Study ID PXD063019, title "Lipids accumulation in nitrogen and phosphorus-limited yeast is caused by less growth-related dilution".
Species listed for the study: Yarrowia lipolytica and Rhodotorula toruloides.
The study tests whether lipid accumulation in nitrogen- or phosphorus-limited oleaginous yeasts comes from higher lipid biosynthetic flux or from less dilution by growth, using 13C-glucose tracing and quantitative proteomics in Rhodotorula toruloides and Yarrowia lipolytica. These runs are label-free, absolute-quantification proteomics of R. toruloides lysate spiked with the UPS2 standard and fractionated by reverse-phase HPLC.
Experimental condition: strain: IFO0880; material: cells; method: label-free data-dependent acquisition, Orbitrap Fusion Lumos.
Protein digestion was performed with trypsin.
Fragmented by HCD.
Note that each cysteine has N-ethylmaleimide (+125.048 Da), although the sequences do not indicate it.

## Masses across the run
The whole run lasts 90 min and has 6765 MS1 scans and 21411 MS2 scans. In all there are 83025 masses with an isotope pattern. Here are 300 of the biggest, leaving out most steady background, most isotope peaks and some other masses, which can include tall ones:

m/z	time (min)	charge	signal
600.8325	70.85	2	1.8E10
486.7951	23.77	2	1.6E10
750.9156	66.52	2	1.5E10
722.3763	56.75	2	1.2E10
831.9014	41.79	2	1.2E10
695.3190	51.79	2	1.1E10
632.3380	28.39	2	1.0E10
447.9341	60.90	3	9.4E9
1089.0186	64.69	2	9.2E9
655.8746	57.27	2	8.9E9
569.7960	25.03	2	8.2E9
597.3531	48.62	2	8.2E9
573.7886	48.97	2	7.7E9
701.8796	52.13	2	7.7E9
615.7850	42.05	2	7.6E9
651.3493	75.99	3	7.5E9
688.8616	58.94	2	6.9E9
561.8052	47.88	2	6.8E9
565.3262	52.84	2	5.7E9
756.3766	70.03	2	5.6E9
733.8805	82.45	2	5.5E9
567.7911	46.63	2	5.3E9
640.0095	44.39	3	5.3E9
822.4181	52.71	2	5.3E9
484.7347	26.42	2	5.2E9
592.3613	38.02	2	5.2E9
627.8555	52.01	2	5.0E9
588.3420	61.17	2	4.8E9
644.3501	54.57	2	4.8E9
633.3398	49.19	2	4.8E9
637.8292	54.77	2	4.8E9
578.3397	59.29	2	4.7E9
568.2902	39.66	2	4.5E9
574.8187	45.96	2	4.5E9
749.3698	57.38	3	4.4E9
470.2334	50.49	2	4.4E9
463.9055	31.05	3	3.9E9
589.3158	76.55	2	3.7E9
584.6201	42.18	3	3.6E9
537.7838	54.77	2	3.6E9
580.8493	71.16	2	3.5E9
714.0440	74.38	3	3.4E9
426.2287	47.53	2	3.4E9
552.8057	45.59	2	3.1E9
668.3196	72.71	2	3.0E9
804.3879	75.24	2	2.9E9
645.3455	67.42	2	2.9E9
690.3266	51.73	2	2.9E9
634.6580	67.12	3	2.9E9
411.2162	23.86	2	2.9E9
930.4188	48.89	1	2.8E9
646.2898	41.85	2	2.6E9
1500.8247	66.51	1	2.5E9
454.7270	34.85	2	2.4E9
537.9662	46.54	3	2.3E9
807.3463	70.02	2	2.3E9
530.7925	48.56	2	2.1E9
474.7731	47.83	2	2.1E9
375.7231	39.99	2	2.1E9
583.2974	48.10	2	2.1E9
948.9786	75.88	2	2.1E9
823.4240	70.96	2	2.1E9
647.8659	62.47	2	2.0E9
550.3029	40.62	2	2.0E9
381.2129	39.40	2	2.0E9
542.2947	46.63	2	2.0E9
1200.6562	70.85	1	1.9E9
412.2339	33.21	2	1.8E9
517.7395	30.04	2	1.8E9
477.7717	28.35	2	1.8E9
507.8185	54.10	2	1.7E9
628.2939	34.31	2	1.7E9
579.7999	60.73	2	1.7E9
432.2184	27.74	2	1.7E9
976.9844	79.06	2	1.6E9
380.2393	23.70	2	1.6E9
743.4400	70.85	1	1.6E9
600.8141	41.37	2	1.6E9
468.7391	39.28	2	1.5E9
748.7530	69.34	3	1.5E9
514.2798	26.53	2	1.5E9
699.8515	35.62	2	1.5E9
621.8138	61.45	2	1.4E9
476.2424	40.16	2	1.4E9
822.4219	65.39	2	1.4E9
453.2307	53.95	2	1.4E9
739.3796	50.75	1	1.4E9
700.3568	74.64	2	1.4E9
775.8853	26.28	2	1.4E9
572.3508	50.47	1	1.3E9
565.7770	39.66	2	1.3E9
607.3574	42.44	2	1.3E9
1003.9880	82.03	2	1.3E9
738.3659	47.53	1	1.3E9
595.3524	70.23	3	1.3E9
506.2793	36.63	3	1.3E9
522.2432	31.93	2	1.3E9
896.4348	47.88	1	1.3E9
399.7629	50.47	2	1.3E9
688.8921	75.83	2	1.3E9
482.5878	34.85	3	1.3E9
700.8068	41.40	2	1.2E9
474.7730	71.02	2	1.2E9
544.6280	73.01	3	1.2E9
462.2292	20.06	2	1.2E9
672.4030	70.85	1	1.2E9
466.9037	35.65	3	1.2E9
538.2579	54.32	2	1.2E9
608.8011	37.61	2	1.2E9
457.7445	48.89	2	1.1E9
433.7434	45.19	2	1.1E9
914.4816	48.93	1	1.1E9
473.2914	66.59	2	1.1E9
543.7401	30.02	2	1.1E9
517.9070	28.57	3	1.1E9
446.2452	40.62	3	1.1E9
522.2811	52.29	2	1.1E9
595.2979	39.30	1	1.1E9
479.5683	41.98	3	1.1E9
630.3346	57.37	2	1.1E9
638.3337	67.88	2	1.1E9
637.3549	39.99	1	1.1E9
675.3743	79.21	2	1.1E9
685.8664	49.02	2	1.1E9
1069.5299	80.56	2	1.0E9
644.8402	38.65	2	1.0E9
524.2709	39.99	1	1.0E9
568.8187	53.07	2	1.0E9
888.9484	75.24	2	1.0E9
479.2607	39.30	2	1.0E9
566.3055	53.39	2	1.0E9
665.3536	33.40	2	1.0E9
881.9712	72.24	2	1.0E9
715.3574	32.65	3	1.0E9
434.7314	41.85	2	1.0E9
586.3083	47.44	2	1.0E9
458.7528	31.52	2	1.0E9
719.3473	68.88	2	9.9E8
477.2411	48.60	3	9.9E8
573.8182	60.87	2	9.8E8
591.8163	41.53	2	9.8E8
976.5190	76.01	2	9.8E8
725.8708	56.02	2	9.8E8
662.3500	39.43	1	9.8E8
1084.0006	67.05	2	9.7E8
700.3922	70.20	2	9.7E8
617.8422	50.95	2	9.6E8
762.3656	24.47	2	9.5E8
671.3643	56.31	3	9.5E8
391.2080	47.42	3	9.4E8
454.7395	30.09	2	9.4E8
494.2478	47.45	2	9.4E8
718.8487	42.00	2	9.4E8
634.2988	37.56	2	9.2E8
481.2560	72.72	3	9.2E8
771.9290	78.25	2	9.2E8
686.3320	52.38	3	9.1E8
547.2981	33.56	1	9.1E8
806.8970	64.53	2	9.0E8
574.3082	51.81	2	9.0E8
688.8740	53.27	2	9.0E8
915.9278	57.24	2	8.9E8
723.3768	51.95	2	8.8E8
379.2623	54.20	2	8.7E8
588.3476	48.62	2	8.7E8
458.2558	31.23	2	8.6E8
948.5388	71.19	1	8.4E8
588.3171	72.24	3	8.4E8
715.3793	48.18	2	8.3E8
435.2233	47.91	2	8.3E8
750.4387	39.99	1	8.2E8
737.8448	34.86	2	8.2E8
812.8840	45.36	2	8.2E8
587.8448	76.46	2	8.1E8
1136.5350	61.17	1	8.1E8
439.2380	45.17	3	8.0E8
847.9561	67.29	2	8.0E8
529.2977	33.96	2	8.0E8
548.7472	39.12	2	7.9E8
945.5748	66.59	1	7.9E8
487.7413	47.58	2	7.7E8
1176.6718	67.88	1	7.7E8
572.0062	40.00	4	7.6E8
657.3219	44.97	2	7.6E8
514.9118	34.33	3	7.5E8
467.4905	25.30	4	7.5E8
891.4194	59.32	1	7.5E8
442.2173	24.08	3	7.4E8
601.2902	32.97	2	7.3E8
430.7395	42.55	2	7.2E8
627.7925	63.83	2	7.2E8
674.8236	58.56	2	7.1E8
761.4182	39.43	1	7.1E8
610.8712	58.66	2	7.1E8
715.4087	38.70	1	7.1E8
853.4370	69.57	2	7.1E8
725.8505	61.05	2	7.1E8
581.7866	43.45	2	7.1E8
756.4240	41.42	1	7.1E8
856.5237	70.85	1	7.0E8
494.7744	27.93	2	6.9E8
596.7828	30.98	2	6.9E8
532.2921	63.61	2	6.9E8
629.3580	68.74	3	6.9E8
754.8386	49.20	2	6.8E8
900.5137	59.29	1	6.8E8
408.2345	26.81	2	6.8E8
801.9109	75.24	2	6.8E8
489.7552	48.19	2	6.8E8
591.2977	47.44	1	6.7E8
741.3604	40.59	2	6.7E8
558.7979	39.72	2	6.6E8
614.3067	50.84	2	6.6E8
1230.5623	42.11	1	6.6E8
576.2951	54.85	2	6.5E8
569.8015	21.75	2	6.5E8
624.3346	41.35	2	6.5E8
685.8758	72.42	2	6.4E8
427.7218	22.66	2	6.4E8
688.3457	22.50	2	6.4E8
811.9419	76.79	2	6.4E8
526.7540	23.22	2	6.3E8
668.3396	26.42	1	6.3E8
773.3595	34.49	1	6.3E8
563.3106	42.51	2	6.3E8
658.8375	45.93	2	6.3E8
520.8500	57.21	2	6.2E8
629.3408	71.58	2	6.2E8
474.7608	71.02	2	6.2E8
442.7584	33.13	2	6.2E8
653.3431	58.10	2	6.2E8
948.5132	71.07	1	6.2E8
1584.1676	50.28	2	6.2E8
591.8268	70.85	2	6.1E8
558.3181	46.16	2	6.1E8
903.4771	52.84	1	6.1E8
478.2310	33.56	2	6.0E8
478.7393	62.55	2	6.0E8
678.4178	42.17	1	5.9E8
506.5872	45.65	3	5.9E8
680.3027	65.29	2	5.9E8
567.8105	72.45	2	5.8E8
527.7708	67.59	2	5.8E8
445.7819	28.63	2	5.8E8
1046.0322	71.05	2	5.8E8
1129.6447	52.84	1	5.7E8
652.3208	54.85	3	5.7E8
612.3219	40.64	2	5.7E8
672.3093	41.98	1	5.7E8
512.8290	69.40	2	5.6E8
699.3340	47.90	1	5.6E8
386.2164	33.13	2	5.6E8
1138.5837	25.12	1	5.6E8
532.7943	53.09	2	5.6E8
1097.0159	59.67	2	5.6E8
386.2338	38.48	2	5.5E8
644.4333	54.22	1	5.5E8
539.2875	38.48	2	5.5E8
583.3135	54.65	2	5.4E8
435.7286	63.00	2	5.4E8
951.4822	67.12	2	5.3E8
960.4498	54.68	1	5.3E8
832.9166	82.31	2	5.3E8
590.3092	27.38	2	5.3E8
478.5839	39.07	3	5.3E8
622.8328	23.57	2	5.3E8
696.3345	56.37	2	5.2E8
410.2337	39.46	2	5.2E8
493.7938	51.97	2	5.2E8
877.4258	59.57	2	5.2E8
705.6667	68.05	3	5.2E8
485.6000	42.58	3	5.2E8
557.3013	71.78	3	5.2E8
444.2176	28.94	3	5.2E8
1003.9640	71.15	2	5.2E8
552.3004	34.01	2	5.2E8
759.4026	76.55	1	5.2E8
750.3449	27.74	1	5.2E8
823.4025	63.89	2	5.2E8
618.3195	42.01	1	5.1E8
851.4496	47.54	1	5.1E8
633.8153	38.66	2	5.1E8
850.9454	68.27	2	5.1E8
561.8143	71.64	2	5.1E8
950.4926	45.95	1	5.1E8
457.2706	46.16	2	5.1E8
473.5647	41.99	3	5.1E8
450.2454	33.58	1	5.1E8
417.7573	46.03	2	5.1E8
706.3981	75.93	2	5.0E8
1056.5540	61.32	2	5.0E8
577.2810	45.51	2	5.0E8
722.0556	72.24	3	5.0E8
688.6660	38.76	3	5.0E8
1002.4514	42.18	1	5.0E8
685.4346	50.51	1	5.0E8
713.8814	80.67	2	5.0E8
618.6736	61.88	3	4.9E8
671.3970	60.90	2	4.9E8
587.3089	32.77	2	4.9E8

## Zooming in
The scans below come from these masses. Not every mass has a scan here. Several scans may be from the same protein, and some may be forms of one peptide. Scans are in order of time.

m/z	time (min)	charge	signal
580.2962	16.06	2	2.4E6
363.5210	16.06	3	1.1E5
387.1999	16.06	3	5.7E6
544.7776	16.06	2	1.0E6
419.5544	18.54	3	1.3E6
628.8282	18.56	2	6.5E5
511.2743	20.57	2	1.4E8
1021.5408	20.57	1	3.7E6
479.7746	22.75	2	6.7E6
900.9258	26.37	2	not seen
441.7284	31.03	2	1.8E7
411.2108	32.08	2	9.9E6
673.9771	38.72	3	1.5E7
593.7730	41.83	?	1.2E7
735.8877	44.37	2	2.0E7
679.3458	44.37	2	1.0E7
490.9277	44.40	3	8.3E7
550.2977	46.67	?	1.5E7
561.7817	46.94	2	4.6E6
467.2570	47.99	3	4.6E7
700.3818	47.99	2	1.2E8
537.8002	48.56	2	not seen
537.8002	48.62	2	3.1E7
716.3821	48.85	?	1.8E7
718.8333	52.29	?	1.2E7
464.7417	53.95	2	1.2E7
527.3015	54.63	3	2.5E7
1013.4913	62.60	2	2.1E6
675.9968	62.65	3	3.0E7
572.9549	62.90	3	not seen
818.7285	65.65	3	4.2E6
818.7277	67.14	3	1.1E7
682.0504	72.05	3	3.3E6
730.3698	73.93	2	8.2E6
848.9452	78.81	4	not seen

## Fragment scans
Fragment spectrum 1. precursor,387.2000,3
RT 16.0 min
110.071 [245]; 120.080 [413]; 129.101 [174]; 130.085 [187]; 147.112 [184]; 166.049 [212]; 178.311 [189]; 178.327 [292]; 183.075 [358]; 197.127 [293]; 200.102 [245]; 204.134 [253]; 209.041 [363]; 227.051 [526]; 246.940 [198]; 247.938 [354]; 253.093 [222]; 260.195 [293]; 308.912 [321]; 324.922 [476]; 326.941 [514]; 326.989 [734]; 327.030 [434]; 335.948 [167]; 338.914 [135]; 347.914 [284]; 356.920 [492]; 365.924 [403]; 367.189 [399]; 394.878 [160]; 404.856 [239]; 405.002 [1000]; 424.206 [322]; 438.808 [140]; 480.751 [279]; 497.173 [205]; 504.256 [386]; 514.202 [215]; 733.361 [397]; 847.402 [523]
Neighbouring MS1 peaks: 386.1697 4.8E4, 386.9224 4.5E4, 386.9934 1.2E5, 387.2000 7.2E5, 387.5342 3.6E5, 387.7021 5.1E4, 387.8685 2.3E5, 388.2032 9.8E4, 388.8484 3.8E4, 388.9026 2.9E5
Putative peptide: AQINTQHYGK [99%]
Peak assignments: y7 at 847.402, y6 at 733.361, y4 at 504.256, b2-NH3 at 183.075, y7(2+) at 424.206, y8(2+) at 480.751, y2 at 204.134, b2 at 200.102, imm(H) at 110.071, y1-NH3 at 130.085, y1 at 147.112, y1-H2O at 129.101

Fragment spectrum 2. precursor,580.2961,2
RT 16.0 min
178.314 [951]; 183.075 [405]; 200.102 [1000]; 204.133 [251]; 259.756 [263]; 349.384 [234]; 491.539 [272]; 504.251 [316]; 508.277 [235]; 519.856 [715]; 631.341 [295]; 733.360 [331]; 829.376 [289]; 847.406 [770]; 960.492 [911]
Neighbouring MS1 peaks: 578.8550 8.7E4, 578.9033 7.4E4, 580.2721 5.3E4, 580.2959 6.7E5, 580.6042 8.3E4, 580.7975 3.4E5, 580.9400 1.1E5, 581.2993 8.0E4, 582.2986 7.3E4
Same neutral mass as scan 1, at another charge and at about the same time. The peaks in common include scan 1's b2, y2, y4, y6 and y7.
Putative peptide: AQINTQHYGK [99%]
Peak assignments: b2 at 200.102, y8 at 960.492, y7 at 847.406, b2-NH3 at 183.075, y6 at 733.360, y4 at 504.251, y2 at 204.133

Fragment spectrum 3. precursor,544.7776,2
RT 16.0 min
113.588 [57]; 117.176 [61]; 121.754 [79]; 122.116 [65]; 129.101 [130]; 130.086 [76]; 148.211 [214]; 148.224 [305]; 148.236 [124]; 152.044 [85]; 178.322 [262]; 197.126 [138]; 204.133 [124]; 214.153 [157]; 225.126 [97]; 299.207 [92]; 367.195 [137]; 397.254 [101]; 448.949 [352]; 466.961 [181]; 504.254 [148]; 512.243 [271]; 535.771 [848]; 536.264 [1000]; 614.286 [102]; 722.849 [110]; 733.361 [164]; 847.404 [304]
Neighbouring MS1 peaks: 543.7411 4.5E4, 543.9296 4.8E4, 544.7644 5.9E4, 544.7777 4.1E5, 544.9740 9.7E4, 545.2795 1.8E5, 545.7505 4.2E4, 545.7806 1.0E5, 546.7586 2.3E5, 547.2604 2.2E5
Against scan 2, this peptide measures about 71.04 Da lighter. The two peak together, so the shorter may have broken off the longer in the ion source. Shared peaks include scan 2's y2, y4, y6 and y7.
Putative peptide: QINTQHYGK [99%]
Peak assignments: precursor-NH3(2+) at 536.264, precursor-H2O(2+) at 535.771, y7 at 847.404, y6 at 733.361, a2 at 214.153, y4 at 504.254, y3 at 367.195, y1-H2O at 129.101, y2 at 204.133, b2-NH3 at 225.126, y1-NH3 at 130.086

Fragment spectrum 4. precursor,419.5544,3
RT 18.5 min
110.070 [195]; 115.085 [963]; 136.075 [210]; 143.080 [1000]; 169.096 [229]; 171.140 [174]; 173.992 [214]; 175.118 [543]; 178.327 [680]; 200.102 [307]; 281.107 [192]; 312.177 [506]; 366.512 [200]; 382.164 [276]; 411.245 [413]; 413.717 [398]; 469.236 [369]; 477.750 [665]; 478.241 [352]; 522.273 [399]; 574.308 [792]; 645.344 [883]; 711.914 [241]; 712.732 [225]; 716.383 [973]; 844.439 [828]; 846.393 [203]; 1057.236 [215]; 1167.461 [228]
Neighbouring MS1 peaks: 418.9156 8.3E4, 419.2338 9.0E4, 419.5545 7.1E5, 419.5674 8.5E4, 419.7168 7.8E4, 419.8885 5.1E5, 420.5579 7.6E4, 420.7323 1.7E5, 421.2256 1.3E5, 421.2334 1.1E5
Putative peptide: AAAAQQAAYVHR [99%]
Peak assignments: b2 at 143.080, y6 at 716.383, a2 at 115.085, y5 at 645.344, y7 at 844.439, y4 at 574.308, y1 at 175.118, y2 at 312.177, y3 at 411.245, y9(2+) at 522.273, y8-NH3(2+) at 478.241, internal AQ at 200.102, imm(Y) at 136.075, imm(H) at 110.070

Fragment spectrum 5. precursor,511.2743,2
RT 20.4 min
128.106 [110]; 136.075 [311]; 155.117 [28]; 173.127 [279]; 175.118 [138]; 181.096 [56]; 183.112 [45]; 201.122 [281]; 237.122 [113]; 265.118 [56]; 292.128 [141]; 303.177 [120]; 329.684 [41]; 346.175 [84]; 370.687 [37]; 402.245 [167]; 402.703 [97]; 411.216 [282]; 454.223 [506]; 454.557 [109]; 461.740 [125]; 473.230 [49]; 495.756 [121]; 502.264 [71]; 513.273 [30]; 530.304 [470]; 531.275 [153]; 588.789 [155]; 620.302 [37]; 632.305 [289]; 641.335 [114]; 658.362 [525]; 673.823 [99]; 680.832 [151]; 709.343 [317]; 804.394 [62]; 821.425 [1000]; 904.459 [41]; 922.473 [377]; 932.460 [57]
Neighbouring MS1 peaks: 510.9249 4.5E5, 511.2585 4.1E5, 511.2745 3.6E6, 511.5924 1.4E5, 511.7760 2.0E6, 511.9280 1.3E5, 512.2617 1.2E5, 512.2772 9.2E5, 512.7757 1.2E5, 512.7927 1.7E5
Putative peptide: VTYQQVQR [99%]
Peak assignments: y6 at 821.425, y5 at 658.362, y4 at 530.304, y7 at 922.473, imm(Y) at 136.075, y6(2+) at 411.216, b2 at 201.122, a2 at 173.127, y3 at 402.245, internal YQ at 292.128, y1 at 175.118, y7(2+) at 461.740, y2 at 303.177, y5-NH3 at 641.335, internal TY-CO at 237.122, y6-NH3(2+) at 402.703, b3-H2O at 346.175, precursor-H2O(2+) at 502.264, y6-NH3 at 804.394, internal TY at 265.118, b2-H2O at 183.112, y5(2+) at 329.684, y7-H2O at 904.459, b5 at 620.302, y4-NH3 at 513.273

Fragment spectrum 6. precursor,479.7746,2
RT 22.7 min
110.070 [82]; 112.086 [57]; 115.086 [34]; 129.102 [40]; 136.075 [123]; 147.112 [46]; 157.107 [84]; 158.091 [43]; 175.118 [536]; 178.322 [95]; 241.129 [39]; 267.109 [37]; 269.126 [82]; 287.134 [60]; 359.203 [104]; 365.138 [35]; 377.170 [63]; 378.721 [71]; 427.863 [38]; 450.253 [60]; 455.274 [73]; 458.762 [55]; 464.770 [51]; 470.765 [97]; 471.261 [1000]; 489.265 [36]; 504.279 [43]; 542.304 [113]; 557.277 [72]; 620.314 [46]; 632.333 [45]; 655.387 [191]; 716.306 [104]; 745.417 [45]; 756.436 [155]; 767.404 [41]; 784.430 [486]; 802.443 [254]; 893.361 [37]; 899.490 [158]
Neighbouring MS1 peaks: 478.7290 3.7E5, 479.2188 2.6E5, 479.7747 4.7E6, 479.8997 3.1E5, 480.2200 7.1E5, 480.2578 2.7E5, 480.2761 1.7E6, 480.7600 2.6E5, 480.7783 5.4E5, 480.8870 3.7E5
Putative peptide: RGLQSLER [99%]
Peak assignments: precursor-NH3(2+) at 471.261, y1 at 175.118, b7 at 784.430, y7 at 802.443, b6 at 655.387, a7 at 756.436, b5 at 542.304, precursor-H2O(2+) at 470.765, y1-H2O at 157.107, b4 at 455.274, y2-NH3 at 287.134, imm(R-NH3) at 112.086, y6 at 745.417, y5 at 632.333, y4 at 504.279, y1-NH3 at 158.091, b7-NH3 at 767.404

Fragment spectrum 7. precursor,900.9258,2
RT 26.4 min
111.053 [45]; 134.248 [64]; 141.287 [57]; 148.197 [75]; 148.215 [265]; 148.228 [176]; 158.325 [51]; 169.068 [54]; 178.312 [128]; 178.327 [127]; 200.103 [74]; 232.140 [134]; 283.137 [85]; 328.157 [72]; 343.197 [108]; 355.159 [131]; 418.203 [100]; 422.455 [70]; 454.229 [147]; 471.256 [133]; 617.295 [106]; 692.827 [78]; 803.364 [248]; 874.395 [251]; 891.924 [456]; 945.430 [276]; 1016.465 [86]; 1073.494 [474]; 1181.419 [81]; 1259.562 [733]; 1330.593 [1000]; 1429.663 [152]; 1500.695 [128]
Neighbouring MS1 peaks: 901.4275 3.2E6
Putative peptide: QATAVAGEGAAAGEAQGEGR [99%]
Peak assignments: y15 at 1330.593, y14 at 1259.562, y12 at 1073.494, precursor-H2O(2+) at 891.924, y10 at 945.430, y9 at 874.395, y8 at 803.364, y16 at 1429.663, b5-NH3 at 454.229, y2 at 232.140, b5 at 471.256, b4-NH3 at 355.159, y17 at 1500.695, internal ATAV at 343.197, y6 at 617.295, y4 at 418.203, y11 at 1016.465, b3-H2O at 283.137, b2 at 200.103

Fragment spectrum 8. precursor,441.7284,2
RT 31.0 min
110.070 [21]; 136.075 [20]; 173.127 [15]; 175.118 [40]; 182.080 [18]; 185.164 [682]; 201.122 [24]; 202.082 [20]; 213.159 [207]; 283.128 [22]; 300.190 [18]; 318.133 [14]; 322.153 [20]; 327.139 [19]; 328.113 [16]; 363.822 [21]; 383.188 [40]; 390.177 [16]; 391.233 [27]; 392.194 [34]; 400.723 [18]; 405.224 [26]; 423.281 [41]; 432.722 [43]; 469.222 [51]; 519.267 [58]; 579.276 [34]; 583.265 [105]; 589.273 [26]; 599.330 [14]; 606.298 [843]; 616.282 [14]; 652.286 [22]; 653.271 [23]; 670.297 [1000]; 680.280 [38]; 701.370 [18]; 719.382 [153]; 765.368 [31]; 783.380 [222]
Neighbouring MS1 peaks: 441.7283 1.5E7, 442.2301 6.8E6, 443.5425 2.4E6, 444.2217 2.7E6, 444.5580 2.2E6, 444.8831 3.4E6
Putative peptide: VLSNFM[Oxidation]R [99%]
Peak assignments: y5 at 670.297, y5-CH4SO at 606.298, a2 at 185.164, y6 at 783.380, b2 at 213.159, y6-CH4SO at 719.382, y4 at 583.265, y4-CH4SO at 519.267, y3 at 469.222, precursor-H2O(2+) at 432.722, y1 at 175.118, y6-H2O(2+) at 383.188, y6(2+) at 392.194, y6-H2O at 765.368, y3-CH4SO at 405.224, internal LS at 201.122, y5-NH3 at 653.271, y5-H2O at 652.286, internal SN at 202.082, y2 at 322.153, y5-NH3(2+) at 327.139, b3 at 300.190, internal LS-CO at 173.127

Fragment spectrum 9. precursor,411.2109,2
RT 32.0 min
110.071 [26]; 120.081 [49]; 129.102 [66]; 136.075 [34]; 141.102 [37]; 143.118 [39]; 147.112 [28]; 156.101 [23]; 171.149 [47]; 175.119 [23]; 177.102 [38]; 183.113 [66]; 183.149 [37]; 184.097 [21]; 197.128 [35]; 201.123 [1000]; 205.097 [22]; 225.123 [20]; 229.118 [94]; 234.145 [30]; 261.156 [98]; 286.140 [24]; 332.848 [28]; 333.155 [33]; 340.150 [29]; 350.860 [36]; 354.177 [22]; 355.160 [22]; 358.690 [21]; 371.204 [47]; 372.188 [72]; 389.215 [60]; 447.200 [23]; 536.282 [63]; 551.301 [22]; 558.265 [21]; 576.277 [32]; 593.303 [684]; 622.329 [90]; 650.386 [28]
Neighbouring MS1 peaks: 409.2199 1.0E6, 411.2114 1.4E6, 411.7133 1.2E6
Putative peptide: DLGFQNK [85%]
Peak assignments: a2 at 201.123, y5 at 593.303, y2 at 261.156, b2 at 229.118, y3-NH3 at 372.188, y1-H2O at 129.102, y4 at 536.282, y3 at 389.215, imm(F) at 120.081, y3-H2O at 371.204, internal GF-CO at 177.102, internal GFQ at 333.155, y5-NH3 at 576.277, y1 at 147.112, b3 at 286.140, internal GFQN at 447.200, internal GF at 205.097

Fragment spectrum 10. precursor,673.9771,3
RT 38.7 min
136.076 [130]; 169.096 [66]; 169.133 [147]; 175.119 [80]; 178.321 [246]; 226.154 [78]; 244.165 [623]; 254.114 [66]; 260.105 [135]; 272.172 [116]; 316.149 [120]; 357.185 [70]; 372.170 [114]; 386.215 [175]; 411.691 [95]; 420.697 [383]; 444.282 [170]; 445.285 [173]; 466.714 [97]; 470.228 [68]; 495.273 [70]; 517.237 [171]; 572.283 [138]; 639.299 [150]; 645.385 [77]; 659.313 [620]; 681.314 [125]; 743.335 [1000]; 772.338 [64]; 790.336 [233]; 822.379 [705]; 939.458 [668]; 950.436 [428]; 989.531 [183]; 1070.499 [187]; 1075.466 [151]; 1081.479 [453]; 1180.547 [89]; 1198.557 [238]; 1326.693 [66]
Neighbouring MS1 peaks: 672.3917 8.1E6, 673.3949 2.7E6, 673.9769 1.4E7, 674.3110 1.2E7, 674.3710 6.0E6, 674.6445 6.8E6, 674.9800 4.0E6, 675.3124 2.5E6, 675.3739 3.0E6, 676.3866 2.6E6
Putative peptide: DRSTGPEPVMQYSADNPR [99%]
Peak assignments: b7 at 743.335, y7 at 822.379, b9 at 939.458, y6 at 659.313, y9 at 1081.479, y8 at 950.436, b8(2+) at 420.697, b11 at 1198.557, b10 at 1070.499, y3 at 386.215, b5 at 517.237, y11(2+) at 639.299, y5 at 572.283, imm(Y) at 136.076, b12(2+) at 681.314, y2 at 272.172, b7(2+) at 372.170, y8-H2O(2+) at 466.714, y7(2+) at 411.691, y10 at 1180.547, y1 at 175.119, b9(2+) at 470.228, y14-NH3(2+) at 772.338

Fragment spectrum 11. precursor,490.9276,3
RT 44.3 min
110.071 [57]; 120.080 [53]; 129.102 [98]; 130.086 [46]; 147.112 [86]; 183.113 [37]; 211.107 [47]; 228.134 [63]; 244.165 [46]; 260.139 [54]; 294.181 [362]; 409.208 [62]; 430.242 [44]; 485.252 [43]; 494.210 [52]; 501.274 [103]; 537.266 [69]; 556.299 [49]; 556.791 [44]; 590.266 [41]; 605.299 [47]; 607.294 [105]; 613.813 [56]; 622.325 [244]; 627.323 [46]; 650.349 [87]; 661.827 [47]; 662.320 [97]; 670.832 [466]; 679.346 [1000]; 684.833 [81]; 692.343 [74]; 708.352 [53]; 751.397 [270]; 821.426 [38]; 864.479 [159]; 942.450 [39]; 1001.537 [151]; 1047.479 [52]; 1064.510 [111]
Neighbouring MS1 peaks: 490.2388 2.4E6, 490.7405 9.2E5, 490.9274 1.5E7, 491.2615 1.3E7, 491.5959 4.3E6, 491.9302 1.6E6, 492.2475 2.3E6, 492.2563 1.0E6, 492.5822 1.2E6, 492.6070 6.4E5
Putative peptide: INNQHITLQDFK [99%]
Peak assignments: y11(2+) at 679.346, y11-NH3(2+) at 670.832, y2 at 294.181, y6 at 751.397, y10(2+) at 622.325, y7 at 864.479, y8 at 1001.537, b5 at 607.294, y8(2+) at 501.274, y1-H2O at 129.102, y5 at 650.349, y1 at 147.112, y4 at 537.266, b2 at 228.134, y3 at 409.208, imm(H) at 110.071, y10-NH3(2+) at 613.813, imm(F) at 120.080, internal NNQH at 494.210, y9-H2O(2+) at 556.299, b2-NH3 at 211.107, y1-NH3 at 130.086, y9-NH3(2+) at 556.791, precursor-NH3(3+) at 485.252, b5-NH3 at 590.266, b7 at 821.426

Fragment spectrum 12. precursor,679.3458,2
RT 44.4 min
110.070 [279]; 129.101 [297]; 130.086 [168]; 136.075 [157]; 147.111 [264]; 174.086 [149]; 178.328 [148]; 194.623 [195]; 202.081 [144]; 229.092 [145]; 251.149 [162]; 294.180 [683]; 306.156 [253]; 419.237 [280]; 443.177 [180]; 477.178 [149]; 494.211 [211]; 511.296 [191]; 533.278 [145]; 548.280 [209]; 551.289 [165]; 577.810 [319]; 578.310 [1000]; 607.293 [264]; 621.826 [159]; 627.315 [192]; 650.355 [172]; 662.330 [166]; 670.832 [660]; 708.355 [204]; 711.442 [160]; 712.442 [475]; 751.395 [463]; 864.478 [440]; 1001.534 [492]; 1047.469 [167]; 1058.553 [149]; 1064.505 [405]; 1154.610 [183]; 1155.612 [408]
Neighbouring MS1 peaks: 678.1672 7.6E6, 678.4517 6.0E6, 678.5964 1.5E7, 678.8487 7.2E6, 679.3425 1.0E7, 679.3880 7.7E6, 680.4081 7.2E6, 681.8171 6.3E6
Against scan 11, this peptide measures about 113.08 Da lighter. Shared peaks include that scan's y1, y2, y5, y6, y7 and y8. Shifted by that mass: scan 11's b5 to 494.211 (b4 here).
Putative peptide: NNQHITLQDFK [99%]
Peak assignments: y2 at 294.180, precursor-NH3(2+) at 670.832, y8 at 1001.534, y6 at 751.395, y7 at 864.478, b9 at 1064.505, y1-H2O at 129.101, imm(H) at 110.070, y1 at 147.111, b5 at 607.293, b4 at 494.211, y5 at 650.355, y1-NH3 at 130.086, b9-NH3 at 1047.469, internal HI at 251.149, b4-NH3 at 477.178, b2 at 229.092

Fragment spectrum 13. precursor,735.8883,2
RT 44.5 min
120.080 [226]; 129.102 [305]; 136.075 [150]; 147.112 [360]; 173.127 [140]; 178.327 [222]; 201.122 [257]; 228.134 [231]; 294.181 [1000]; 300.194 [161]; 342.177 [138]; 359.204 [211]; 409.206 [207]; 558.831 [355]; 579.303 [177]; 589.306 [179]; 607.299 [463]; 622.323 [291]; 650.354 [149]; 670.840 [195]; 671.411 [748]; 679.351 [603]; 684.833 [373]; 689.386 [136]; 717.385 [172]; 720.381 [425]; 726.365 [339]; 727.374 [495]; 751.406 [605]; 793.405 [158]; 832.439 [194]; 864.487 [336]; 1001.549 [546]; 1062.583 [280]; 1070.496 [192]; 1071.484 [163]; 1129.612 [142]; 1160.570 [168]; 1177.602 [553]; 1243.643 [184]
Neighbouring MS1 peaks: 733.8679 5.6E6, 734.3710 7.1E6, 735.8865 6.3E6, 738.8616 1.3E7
The same neutral mass as scan 11, in a different charge state and at about the same time. Recurring here: that scan's y2, y3, y5, y6, y7, y8, y10(2+) and y11(2+).
Putative peptide: INNQHITLQDFK [99%]
Peak assignments: y2 at 294.181, y6 at 751.406, y11(2+) at 679.351, b10 at 1177.602, y8 at 1001.549, precursor-NH3(2+) at 727.374, b5 at 607.299, b6 at 720.381, y1 at 147.112, y7 at 864.487, y1-H2O at 129.102, y10(2+) at 622.323, b9 at 1062.583, b2 at 228.134, imm(F) at 120.080, y3 at 409.206, y11-NH3(2+) at 670.840, y10 at 1243.643, b10(2+) at 589.306, a5 at 579.303, b10-NH3 at 1160.570, y5 at 650.354, y9 at 1129.612, b3 at 342.177

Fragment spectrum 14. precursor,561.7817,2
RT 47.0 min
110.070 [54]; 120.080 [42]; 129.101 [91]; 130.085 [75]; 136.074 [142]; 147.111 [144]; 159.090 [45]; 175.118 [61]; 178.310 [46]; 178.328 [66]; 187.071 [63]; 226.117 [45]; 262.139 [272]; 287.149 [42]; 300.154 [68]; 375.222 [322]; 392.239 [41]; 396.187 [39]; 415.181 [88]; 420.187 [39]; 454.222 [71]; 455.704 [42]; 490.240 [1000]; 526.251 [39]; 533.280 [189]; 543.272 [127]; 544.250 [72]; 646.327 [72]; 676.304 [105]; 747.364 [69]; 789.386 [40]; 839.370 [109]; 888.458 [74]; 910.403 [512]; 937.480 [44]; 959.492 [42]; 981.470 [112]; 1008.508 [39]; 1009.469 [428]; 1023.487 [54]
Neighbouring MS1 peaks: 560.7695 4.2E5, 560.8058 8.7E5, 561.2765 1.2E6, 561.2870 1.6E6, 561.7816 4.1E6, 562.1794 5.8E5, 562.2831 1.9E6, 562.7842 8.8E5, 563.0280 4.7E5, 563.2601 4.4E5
Putative peptide: no confident match

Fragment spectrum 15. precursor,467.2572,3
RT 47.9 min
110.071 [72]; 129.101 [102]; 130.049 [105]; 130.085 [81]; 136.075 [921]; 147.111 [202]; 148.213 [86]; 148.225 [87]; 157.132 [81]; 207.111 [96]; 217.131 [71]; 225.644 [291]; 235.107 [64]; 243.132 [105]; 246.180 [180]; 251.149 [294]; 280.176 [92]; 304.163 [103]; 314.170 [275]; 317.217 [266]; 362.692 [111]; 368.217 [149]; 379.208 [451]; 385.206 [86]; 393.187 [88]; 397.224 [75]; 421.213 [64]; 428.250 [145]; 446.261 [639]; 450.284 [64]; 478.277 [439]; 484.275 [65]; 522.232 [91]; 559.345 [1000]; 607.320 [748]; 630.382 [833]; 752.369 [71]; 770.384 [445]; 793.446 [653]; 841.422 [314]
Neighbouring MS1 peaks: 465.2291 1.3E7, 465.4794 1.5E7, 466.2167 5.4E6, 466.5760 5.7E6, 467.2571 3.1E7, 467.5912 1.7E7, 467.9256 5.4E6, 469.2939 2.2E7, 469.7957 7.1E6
Putative peptide: LHQVEYALEAVK [99%]
Peak assignments: y5 at 559.345, imm(Y) at 136.075, y6 at 630.382, b5 at 607.320, y7 at 793.446, y4 at 446.261, b3 at 379.208, b6 at 770.384, b4 at 478.277, b7 at 841.422, b2 at 251.149, internal ALE at 314.170, y3 at 317.217, y1 at 147.111, y2 at 246.180, y4-H2O at 428.250, internal LE at 243.132, b5(2+) at 304.163, y1-H2O at 129.101, internal YA-CO at 207.111, y5(2+) at 280.176, internal ALEA at 385.206, y1-NH3 at 130.085, y7(2+) at 397.224, imm(H) at 110.071, b6-H2O at 752.369, internal YA at 235.107, b7(2+) at 421.213, a4 at 450.284

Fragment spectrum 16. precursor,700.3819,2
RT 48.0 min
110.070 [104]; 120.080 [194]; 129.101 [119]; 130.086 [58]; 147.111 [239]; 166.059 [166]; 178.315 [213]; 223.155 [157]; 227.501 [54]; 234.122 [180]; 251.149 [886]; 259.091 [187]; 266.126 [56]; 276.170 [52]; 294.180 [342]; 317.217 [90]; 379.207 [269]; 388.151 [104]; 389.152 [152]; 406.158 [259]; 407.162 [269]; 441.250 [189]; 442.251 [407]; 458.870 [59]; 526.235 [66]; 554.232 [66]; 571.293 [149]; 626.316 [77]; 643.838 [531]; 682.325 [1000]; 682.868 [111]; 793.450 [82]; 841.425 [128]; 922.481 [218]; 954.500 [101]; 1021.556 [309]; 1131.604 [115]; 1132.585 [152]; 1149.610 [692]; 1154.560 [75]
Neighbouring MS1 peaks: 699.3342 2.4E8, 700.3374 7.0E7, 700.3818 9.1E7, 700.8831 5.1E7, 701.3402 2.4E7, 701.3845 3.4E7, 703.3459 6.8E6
Same neutral mass as scan 15, at another charge and at about the same time. The peaks in common include that scan's b2, b3, b7, y1, y3 and y7.
Putative peptide: LHQVEYALEAVK [99%]
Peak assignments: b2 at 251.149, y10 at 1149.610, y11(2+) at 643.838, y9 at 1021.556, b3 at 379.207, y1 at 147.111, y8 at 922.481, a2 at 223.155, y10-NH3 at 1132.585, b7 at 841.425, y1-H2O at 129.101, y10-H2O at 1131.604, imm(H) at 110.070, b8 at 954.500, y3 at 317.217, y7 at 793.450, y1-NH3 at 130.086, internal HQ at 266.126

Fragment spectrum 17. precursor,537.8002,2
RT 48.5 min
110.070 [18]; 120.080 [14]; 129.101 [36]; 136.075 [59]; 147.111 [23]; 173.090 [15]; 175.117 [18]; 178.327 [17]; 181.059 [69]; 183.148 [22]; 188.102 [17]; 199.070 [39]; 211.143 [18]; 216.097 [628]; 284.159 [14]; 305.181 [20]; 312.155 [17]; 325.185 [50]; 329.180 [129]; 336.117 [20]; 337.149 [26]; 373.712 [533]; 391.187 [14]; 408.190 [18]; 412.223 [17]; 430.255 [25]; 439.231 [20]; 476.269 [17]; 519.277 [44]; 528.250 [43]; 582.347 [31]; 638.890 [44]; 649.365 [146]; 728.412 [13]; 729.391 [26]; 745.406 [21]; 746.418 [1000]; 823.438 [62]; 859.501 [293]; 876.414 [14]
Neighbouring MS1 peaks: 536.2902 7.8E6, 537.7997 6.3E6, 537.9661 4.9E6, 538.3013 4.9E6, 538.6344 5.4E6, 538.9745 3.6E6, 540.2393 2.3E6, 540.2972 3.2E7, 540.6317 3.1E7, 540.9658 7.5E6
Putative peptide: SQLPPLTYR [98%]
Peak assignments: y6 at 746.418, b2 at 216.097, y6(2+) at 373.712, y7 at 859.501, y5 at 649.365, b3 at 329.180, imm(Y) at 136.075, y5(2+) at 325.185, b2-NH3 at 199.070, y6-NH3 at 729.391, y7(2+) at 430.255, internal LP-CO at 183.148, y3 at 439.231, internal LP at 211.143, y1 at 175.117, a2 at 188.102, b3-NH3 at 312.155, y6-H2O at 728.412

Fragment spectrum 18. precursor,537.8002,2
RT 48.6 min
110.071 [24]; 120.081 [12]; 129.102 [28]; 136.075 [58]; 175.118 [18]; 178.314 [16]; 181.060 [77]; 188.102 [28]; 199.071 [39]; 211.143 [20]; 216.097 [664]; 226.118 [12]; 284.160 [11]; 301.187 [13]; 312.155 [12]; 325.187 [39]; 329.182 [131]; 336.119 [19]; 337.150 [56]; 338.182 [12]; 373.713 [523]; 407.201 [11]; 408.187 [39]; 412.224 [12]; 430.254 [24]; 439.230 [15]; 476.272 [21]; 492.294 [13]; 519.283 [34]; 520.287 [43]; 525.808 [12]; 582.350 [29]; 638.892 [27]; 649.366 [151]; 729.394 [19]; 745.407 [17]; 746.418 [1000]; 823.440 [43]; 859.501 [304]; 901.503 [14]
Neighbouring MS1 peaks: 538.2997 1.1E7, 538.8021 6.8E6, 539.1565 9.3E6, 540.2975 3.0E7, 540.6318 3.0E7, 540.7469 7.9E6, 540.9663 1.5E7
Same precursor as scan 17 and at about the same time. The peaks in common include that scan's y1, y3, y5, y5(2+), y6, y6(2+), y7 and y7(2+).
Putative peptide: SQLPPLTYR [99%]
Peak assignments: y6 at 746.418, b2 at 216.097, y6(2+) at 373.713, y7 at 859.501, y5 at 649.366, b3 at 329.182, imm(Y) at 136.075, b2-NH3 at 199.071, y5(2+) at 325.187, a2 at 188.102, y7(2+) at 430.254, internal LP at 211.143, y6-NH3 at 729.394, y1 at 175.118, y3 at 439.230, a3 at 301.187, y2 at 338.182, b3-NH3 at 312.155

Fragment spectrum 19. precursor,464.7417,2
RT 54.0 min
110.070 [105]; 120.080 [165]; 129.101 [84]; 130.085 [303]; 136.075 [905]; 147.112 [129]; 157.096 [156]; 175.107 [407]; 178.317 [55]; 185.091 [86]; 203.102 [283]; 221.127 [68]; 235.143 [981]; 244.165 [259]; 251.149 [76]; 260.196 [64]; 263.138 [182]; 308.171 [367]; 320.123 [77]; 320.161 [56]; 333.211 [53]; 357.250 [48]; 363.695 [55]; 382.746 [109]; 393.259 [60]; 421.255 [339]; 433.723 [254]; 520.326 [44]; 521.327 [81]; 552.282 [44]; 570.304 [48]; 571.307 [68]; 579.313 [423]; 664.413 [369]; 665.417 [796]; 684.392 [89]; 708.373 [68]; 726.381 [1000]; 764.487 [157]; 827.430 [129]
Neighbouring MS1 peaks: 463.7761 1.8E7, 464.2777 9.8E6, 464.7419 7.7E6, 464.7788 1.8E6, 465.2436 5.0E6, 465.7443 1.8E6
Putative peptide: TTFDGFLK [85%]
Peak assignments: y6 at 726.381, y5 at 579.313, a2 at 175.107, y1-NH3 at 130.085, b2 at 203.102, imm(F) at 120.080, y1 at 147.112, y7 at 827.430, b2-H2O at 185.091, y1-H2O at 129.101, internal FDG at 320.123, y6-H2O at 708.373, y2 at 260.196, y6(2+) at 363.695

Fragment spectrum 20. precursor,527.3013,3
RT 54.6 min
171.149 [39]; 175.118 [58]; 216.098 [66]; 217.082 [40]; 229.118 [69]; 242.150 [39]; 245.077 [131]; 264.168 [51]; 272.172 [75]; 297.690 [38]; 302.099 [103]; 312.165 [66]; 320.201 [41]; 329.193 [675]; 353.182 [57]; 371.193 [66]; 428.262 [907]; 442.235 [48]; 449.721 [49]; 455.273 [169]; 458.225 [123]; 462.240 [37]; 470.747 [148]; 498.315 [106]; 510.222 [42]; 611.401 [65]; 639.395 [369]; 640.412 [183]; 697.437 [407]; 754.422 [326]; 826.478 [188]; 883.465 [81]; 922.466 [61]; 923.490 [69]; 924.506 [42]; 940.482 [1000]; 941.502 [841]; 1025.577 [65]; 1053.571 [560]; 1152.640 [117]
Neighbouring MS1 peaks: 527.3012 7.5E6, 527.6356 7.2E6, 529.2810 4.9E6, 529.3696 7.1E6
Putative peptide: RLANAIDEGLVVGPR [99%]
Peak assignments: b9 at 940.482, y4 at 428.262, y9 at 941.502, y3 at 329.193, b10 at 1053.571, y7 at 697.437, b6 at 639.395, b7 at 754.422, y8 at 826.478, y6 at 640.412, b4 at 455.273, b9(2+) at 470.747, internal DE at 245.077, b11 at 1152.640, internal DEG at 302.099, b8 at 883.465, y2 at 272.172, internal ID at 229.118, y9-H2O at 923.490, y3-NH3 at 312.165, a6 at 611.401, a10 at 1025.577, b9-H2O at 922.466, y1 at 175.118, y5(2+) at 264.168, b8(2+) at 442.235, b6(2+) at 320.201, internal DE-CO at 217.082

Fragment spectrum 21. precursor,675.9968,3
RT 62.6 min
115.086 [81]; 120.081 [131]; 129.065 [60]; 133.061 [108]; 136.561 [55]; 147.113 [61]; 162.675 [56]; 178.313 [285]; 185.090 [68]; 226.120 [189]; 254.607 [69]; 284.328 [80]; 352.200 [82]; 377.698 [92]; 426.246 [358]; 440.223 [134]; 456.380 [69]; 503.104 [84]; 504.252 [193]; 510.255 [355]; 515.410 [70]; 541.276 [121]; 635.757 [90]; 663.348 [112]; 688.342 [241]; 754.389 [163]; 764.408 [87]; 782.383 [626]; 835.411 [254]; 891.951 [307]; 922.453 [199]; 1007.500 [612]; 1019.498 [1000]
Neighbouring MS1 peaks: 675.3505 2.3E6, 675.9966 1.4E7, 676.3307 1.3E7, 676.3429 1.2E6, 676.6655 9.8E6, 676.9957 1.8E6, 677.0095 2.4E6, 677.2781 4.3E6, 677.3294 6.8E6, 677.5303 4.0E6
Putative peptide: DQDGRPIPQPSFFDGPPR [99%]
Peak assignments: y9 at 1019.498, b7 at 782.383, b9 at 1007.500, y4 at 426.246, y9(2+) at 510.255, y16(2+) at 891.951, y7 at 835.411, y6 at 688.342, y8 at 922.453, b9(2+) at 504.252, internal PQ at 226.120, a7 at 754.389, b8(2+) at 440.223, imm(F) at 120.081, y5 at 541.276, y3-NH3 at 352.200

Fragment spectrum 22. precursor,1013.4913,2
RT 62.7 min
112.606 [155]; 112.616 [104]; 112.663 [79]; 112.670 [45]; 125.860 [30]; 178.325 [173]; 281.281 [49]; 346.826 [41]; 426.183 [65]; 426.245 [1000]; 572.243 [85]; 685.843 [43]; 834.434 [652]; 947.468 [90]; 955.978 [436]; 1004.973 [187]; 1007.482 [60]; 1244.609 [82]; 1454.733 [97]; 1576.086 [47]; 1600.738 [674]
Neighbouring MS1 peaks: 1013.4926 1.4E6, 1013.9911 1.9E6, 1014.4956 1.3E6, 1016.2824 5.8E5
Putative peptide: DQDGRPIPQPSFFDGPPR [90%]
Peak assignments: y4 at 426.245, b14 at 1600.738, y15(2+) at 834.434, y17(2+) at 955.978, precursor-NH3(2+) at 1004.973, y13 at 1454.733, y17-NH3(2+) at 947.468, b5 at 572.243, y11 at 1244.609, b9 at 1007.482

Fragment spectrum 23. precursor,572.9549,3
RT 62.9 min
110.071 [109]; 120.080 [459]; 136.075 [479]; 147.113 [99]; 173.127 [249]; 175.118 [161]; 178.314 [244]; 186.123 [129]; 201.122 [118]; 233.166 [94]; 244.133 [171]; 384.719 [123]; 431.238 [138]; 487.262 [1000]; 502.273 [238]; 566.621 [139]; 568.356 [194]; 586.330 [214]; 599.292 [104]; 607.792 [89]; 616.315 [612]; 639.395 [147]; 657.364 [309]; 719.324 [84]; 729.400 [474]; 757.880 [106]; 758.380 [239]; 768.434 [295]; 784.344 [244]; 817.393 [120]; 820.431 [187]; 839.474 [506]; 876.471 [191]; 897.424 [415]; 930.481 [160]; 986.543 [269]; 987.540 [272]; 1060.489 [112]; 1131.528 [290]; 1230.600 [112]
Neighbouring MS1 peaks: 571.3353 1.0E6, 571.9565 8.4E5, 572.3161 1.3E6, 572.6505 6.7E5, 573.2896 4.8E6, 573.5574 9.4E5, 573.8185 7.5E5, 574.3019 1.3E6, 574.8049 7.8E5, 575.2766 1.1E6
Putative peptide: YRDFMALYAVPSQR [90%]
Peak assignments: y4 at 487.262, imm(Y) at 136.075, imm(F) at 120.080, b7 at 897.424, y6 at 657.364, b9 at 1131.528, y9-H2O+i at 987.540, y9-H2O at 986.543, b6 at 784.344, y5 at 586.330, y7 at 820.431, y4(2+) at 244.133, y1 at 175.118, b10 at 1230.600, b8 at 1060.489
Probably co-isolated: RQLGLAEAFLNAQQR (3+), giving y3 at 431.238, y4 at 502.273, b5 at 568.356, y5 at 616.315, b6 at 639.395, y6 at 729.400, b7 at 768.434, b8 at 839.474, y7 at 876.471

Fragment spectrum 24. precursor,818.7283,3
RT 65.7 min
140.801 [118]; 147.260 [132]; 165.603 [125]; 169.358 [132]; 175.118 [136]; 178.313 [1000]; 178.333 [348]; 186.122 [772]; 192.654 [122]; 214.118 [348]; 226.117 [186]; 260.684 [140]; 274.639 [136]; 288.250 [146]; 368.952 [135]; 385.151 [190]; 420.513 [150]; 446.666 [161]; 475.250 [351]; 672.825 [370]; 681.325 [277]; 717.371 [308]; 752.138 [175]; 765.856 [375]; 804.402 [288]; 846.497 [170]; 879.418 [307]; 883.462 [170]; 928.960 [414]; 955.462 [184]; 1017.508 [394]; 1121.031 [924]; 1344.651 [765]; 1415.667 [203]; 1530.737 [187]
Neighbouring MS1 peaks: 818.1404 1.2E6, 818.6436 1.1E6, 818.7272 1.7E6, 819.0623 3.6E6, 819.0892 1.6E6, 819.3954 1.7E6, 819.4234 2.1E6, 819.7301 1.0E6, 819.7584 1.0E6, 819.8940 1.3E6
Putative peptide: NVGCVVQVDAPTEGGVTEYVHR [90%]
Peak assignments: y20(2+) at 1121.031, a2 at 186.122, y12 at 1344.651, y17(2+) at 928.960, y9 at 1017.508, y14(2+) at 765.856, y12(2+) at 672.825, b2 at 214.118, y16(2+) at 879.418, y6 at 804.402, y13 at 1415.667, internal VGC at 385.151, y14 at 1530.737, y1 at 175.118

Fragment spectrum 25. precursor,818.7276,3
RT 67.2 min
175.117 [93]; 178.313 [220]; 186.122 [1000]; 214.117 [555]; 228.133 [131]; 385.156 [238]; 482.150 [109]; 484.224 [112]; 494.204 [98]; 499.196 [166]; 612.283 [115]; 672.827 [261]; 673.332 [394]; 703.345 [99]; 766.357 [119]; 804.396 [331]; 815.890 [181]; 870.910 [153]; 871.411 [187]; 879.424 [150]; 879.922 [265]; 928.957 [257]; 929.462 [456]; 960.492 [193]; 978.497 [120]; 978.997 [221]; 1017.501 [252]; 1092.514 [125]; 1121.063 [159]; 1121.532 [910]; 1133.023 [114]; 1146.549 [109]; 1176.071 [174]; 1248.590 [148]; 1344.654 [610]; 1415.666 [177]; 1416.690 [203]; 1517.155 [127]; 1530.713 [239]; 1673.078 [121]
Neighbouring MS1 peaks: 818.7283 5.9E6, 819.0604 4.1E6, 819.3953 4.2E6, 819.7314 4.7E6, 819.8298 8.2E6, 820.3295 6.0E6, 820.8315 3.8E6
The same precursor as scan 24. Recurring here: scan 24's y6, y9, y12, y12(2+), y13, y14, y16(2+) and y17(2+).
Putative peptide: NVGCVVQVDAPTEGGVTEYVHR [99%]
Peak assignments: a2 at 186.122, y12 at 1344.654, b2 at 214.117, y17(2+)+i at 929.462, y12(2+)+i at 673.332, y6 at 804.396, y16(2+)+i at 879.922, y12(2+) at 672.827, y17(2+) at 928.957, y9 at 1017.501, y14 at 1530.713, y18(2+)+i at 978.997, y8 at 960.492, y16-NH3(2+)+i at 871.411, y13 at 1415.666, b4 at 499.196, y16-NH3(2+) at 870.910, y16(2+) at 879.424, internal VQ at 228.133, y19(2+) at 1092.514, y18(2+) at 978.497, y10 at 1146.549, y5 at 703.345, y1 at 175.117

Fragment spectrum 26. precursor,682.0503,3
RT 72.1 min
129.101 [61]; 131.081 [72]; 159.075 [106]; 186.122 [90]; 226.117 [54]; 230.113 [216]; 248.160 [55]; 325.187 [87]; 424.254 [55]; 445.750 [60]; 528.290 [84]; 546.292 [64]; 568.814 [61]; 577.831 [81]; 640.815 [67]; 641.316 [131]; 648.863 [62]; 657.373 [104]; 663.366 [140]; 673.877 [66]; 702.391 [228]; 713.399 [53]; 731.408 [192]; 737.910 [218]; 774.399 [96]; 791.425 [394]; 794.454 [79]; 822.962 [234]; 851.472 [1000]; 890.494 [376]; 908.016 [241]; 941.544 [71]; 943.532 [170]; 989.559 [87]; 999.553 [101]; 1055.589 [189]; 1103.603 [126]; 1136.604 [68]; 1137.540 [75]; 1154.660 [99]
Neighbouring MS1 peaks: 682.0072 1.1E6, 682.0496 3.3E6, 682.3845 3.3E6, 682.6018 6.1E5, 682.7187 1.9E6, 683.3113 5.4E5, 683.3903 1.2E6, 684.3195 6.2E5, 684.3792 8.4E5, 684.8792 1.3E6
Putative peptide: GKPSFTIPLNVVQNTSITK [90%]
Peak assignments: y7 at 791.425, y8 at 890.494, b7 at 731.408, b10 at 1055.589, y6 at 663.366, y10 at 1103.603, y12(2+) at 657.373, b11 at 1154.660, y7-NH3 at 774.399, b2 at 186.122, y9 at 989.559, internal PLN at 325.187, b11(2+) at 577.831, b9 at 941.544, internal PSFTI at 546.292, y12-NH3(2+) at 648.863, y1-H2O at 129.101, y8(2+) at 445.750, y2 at 248.160, internal PLNV at 424.254, b7-H2O at 713.399

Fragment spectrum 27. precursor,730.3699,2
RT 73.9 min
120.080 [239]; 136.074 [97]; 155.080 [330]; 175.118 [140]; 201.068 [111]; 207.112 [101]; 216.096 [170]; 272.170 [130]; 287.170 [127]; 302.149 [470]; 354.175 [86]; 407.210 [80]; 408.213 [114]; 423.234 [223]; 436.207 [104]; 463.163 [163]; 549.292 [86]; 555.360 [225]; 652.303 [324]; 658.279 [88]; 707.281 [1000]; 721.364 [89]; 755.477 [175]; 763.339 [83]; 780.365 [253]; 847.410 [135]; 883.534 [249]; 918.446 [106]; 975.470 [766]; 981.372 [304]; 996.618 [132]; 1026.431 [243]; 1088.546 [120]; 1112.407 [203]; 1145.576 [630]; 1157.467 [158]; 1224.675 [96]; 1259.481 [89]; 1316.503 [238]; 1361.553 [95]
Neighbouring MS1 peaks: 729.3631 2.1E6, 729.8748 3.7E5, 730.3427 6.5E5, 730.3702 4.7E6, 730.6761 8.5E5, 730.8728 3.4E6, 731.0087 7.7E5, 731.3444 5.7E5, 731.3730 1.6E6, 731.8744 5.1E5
Putative peptide: SAGVGIGASCFIPR [99%]
Peak assignments: y8 at 975.470, y10 at 1145.576, imm(F) at 120.080, b3 at 216.096, internal SCF at 463.163, y1 at 175.118, y6 at 847.410, y2 at 272.170, y9 at 1088.546, y7 at 918.446, precursor-H2O(2+) at 721.364, b5-H2O at 354.175

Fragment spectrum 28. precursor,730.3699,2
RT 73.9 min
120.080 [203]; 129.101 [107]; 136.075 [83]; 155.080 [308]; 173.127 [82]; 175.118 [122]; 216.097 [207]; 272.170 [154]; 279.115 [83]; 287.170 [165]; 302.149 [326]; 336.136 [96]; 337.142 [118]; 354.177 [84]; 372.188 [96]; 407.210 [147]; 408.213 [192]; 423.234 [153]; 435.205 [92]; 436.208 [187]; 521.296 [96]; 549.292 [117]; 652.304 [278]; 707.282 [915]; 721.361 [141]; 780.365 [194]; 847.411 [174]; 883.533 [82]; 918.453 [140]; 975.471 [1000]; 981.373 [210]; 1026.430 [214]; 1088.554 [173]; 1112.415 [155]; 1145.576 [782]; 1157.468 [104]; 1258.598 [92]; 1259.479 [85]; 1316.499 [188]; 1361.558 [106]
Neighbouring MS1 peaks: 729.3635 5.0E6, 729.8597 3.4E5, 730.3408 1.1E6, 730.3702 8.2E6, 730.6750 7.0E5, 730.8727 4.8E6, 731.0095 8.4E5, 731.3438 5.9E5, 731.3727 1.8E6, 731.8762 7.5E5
Same precursor as scan 27 and at about the same time. Recurring here: that scan's b3, y1, y2, y6, y7, y8, y9 and y10.
Putative peptide: SAGVGIGASCFIPR [99%]
Peak assignments: y8 at 975.471, y10 at 1145.576, b3 at 216.097, imm(F) at 120.080, y6 at 847.411, y9 at 1088.554, y2 at 272.170, precursor-H2O(2+) at 721.361, y7 at 918.453, y1 at 175.118, b5 at 372.188, b5-H2O at 354.177

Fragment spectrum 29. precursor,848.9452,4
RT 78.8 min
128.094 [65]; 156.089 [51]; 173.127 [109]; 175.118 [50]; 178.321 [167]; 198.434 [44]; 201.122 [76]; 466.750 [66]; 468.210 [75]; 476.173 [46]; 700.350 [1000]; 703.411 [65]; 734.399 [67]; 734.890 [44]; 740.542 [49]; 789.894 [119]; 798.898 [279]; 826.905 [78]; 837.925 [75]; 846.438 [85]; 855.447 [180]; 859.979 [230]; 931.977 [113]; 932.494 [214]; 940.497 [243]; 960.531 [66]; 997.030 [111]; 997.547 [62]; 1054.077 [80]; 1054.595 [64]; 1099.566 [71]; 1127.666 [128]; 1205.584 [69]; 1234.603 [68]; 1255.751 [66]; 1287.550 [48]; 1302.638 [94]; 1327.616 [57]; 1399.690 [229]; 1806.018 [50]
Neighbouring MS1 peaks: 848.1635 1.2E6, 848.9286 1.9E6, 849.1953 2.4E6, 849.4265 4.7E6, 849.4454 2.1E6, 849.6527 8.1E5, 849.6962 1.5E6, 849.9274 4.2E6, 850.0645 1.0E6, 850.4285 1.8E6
Putative peptide: QLLVHPHGMQAPASELLGLPPASDPNFQSALR with an M+1 precursor [90%]
Peak assignments: y13(2+) at 700.350, b15(2+) at 798.898, b18(2+) at 940.497, y13 at 1399.690, y8 at 932.494, b16(2+) at 855.447, b15-H2O(2+) at 789.894, b18-NH3(2+) at 931.977, b19(2+) at 997.030, y12 at 1302.638, b16-H2O(2+) at 846.438, internal PPASD at 468.210, y11 at 1205.584, y8(2+) at 466.750, y1 at 175.118

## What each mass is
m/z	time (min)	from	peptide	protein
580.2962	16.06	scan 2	AQINTQHYGK	BY PROTMAP: gi|472586140|gb|EMS23668.1| 20S proteasome subunit alpha 6 [Rhodosporidium toruloides NP11] gi|647397774|emb|CDR41021.1| RHTO0S05e10924g1_1 [Rhodosporidium toruloides] (A0A0K3CNP1)
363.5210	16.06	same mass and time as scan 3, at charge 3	QINTQHYGK	BY PROTMAP: gi|472586140|gb|EMS23668.1| 20S proteasome subunit alpha 6 [Rhodosporidium toruloides NP11] gi|647397774|emb|CDR41021.1| RHTO0S05e10924g1_1 [Rhodosporidium toruloides] (A0A0K3CNP1)
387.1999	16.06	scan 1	AQINTQHYGK	BY PROTMAP: gi|472586140|gb|EMS23668.1| 20S proteasome subunit alpha 6 [Rhodosporidium toruloides NP11] gi|647397774|emb|CDR41021.1| RHTO0S05e10924g1_1 [Rhodosporidium toruloides] (A0A0K3CNP1)
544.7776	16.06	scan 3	QINTQHYGK	BY PROTMAP: gi|472586140|gb|EMS23668.1| 20S proteasome subunit alpha 6 [Rhodosporidium toruloides NP11] gi|647397774|emb|CDR41021.1| RHTO0S05e10924g1_1 [Rhodosporidium toruloides] (A0A0K3CNP1)
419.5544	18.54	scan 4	AAAAQQAAYVHR	Uncharacterized protein (A0A0K3CPD6)
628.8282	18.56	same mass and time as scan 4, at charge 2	AAAAQQAAYVHR	Uncharacterized protein (A0A0K3CPD6)
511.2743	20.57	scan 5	VTYQQVQR	FACT complex subunit POB3 (A0A061BEP3)
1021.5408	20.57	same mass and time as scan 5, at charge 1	VTYQQVQR	FACT complex subunit POB3 (A0A061BEP3)
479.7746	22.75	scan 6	RGLQSLER	Nucleotide-diphospho-sugar transferase domain-containing protein (A0A2S9ZYA6)
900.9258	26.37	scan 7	QATAVAGEGAAAGEAQGEGR	BY PROTMAP: gi|472586140|gb|EMS23668.1| 20S proteasome subunit alpha 6 [Rhodosporidium toruloides NP11] gi|647397774|emb|CDR41021.1| RHTO0S05e10924g1_1 [Rhodosporidium toruloides] (A0A0K3CNP1)
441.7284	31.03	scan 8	VLSNFM[Oxidation]R	BY PROTMAP: gi|472586140|gb|EMS23668.1| 20S proteasome subunit alpha 6 [Rhodosporidium toruloides NP11] gi|647397774|emb|CDR41021.1| RHTO0S05e10924g1_1 [Rhodosporidium toruloides] (A0A0K3CNP1)
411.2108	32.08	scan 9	DLGFQNK	Nucleotide-diphospho-sugar transferase domain-containing protein (A0A2S9ZYA6)
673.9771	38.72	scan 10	DRSTGPEPVMQYSADNPR	Nucleotide-diphospho-sugar transferase domain-containing protein (A0A2S9ZYA6)
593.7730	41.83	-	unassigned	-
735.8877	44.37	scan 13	INNQHITLQDFK	RHTO0S05e06942g1_1 (A0A061AU94)
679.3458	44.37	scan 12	NNQHITLQDFK	RHTO0S05e06942g1_1 (A0A061AU94)
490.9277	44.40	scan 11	INNQHITLQDFK	RHTO0S05e06942g1_1 (A0A061AU94)
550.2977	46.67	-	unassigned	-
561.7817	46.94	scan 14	unassigned	-
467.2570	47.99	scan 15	LHQVEYALEAVK	BY PROTMAP: gi|472586140|gb|EMS23668.1| 20S proteasome subunit alpha 6 [Rhodosporidium toruloides NP11] gi|647397774|emb|CDR41021.1| RHTO0S05e10924g1_1 [Rhodosporidium toruloides] (A0A0K3CNP1)
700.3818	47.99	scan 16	LHQVEYALEAVK	BY PROTMAP: gi|472586140|gb|EMS23668.1| 20S proteasome subunit alpha 6 [Rhodosporidium toruloides NP11] gi|647397774|emb|CDR41021.1| RHTO0S05e10924g1_1 [Rhodosporidium toruloides] (A0A0K3CNP1)
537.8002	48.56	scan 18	SQLPPLTYR	RHTO0S05e06942g1_1 (A0A061AU94)
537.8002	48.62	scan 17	SQLPPLTYR	RHTO0S05e06942g1_1 (A0A061AU94)
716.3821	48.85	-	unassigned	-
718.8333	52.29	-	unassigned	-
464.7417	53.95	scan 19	TTFDGFLK	FACT complex subunit POB3 (A0A061BEP3)
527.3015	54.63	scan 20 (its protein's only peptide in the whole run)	RLANAIDEGLVVGPR	RHTO0S02e01574g1_1 (A0A061ANV7) (rests on one peptide)
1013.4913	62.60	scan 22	DQDGRPIPQPSFFDGPPR	Uncharacterized protein (A0A0K3CPD6)
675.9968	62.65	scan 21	DQDGRPIPQPSFFDGPPR	Uncharacterized protein (A0A0K3CPD6)
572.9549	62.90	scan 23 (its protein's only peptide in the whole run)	YRDFMALYAVPSQR	Nuclear pore complex protein Nup85 (A0A0K3CAZ0) (rests on one peptide)
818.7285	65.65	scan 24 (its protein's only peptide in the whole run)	NVGCVVQVDAPTEGGVTEYVHR	ATP-dependent RNA helicase (A0A0K3CE24) (rests on one peptide)
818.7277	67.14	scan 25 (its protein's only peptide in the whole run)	NVGCVVQVDAPTEGGVTEYVHR	ATP-dependent RNA helicase (A0A0K3CE24) (rests on one peptide)
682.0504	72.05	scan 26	GKPSFTIPLNVVQNTSITK	FACT complex subunit POB3 (A0A061BEP3)
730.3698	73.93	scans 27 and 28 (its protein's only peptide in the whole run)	SAGVGIGASCFIPR	Chitin synthase III catalytic subunit-domain containing protein (A0A2T0AA19) (rests on one peptide)
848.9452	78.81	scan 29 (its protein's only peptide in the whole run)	QLLVHPHGMQAPASELLGLPPASDPNFQSALR with an M+1 precursor	Chitin synthase III catalytic subunit-domain containing protein (A0A2T0AA19) (rests on one peptide)

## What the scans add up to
- Scans 1, 2, 3, 7, 8, 15 and 16: 5 peptides of BY PROTMAP: gi|472586140|gb|EMS23668.1| 20S proteasome subunit alpha 6 [Rhodosporidium toruloides NP11] gi|647397774|emb|CDR41021.1| RHTO0S05e10924g1_1 [Rhodosporidium toruloides] (FGENESH: predicted gene_12.313, A0A0K3CNP1). These scans cover residues 19-30, 83-89, 116-125 and 289-308 of its 312 residues.
- Scans 4, 21 and 22: 2 peptides of Uncharacterized protein (FGENESH: predicted gene_9.258, A0A0K3CPD6). These scans cover residues 374-391 and 664-675 of its 931 residues.
- Scans 5, 19 and 26: 3 peptides of FACT complex subunit POB3 (RHTO0S_12e03730g, A0A061BEP3). These scans cover residues 70-77, 123-141 and 284-291 of its 586 residues.
- Scans 6, 9 and 10: 3 peptides of Nucleotide-diphospho-sugar transferase domain-containing protein (AAT19DRAFT_10902, A0A2S9ZYA6). These scans cover residues 2-9, 492-498 and 612-629 of its 870 residues.
- Scans 11, 12, 13, 17 and 18: 3 peptides of RHTO0S05e06942g1_1 (RHTO0S_05e06942g, A0A061AU94). These scans cover residues 199-210 and 448-456 of its 531 residues.
- Scans 27, 28 and 29: 2 peptides of Chitin synthase III catalytic subunit-domain containing protein (AAT19DRAFT_13871, A0A2T0AA19). These scans cover residues 50-95 of its 356 residues.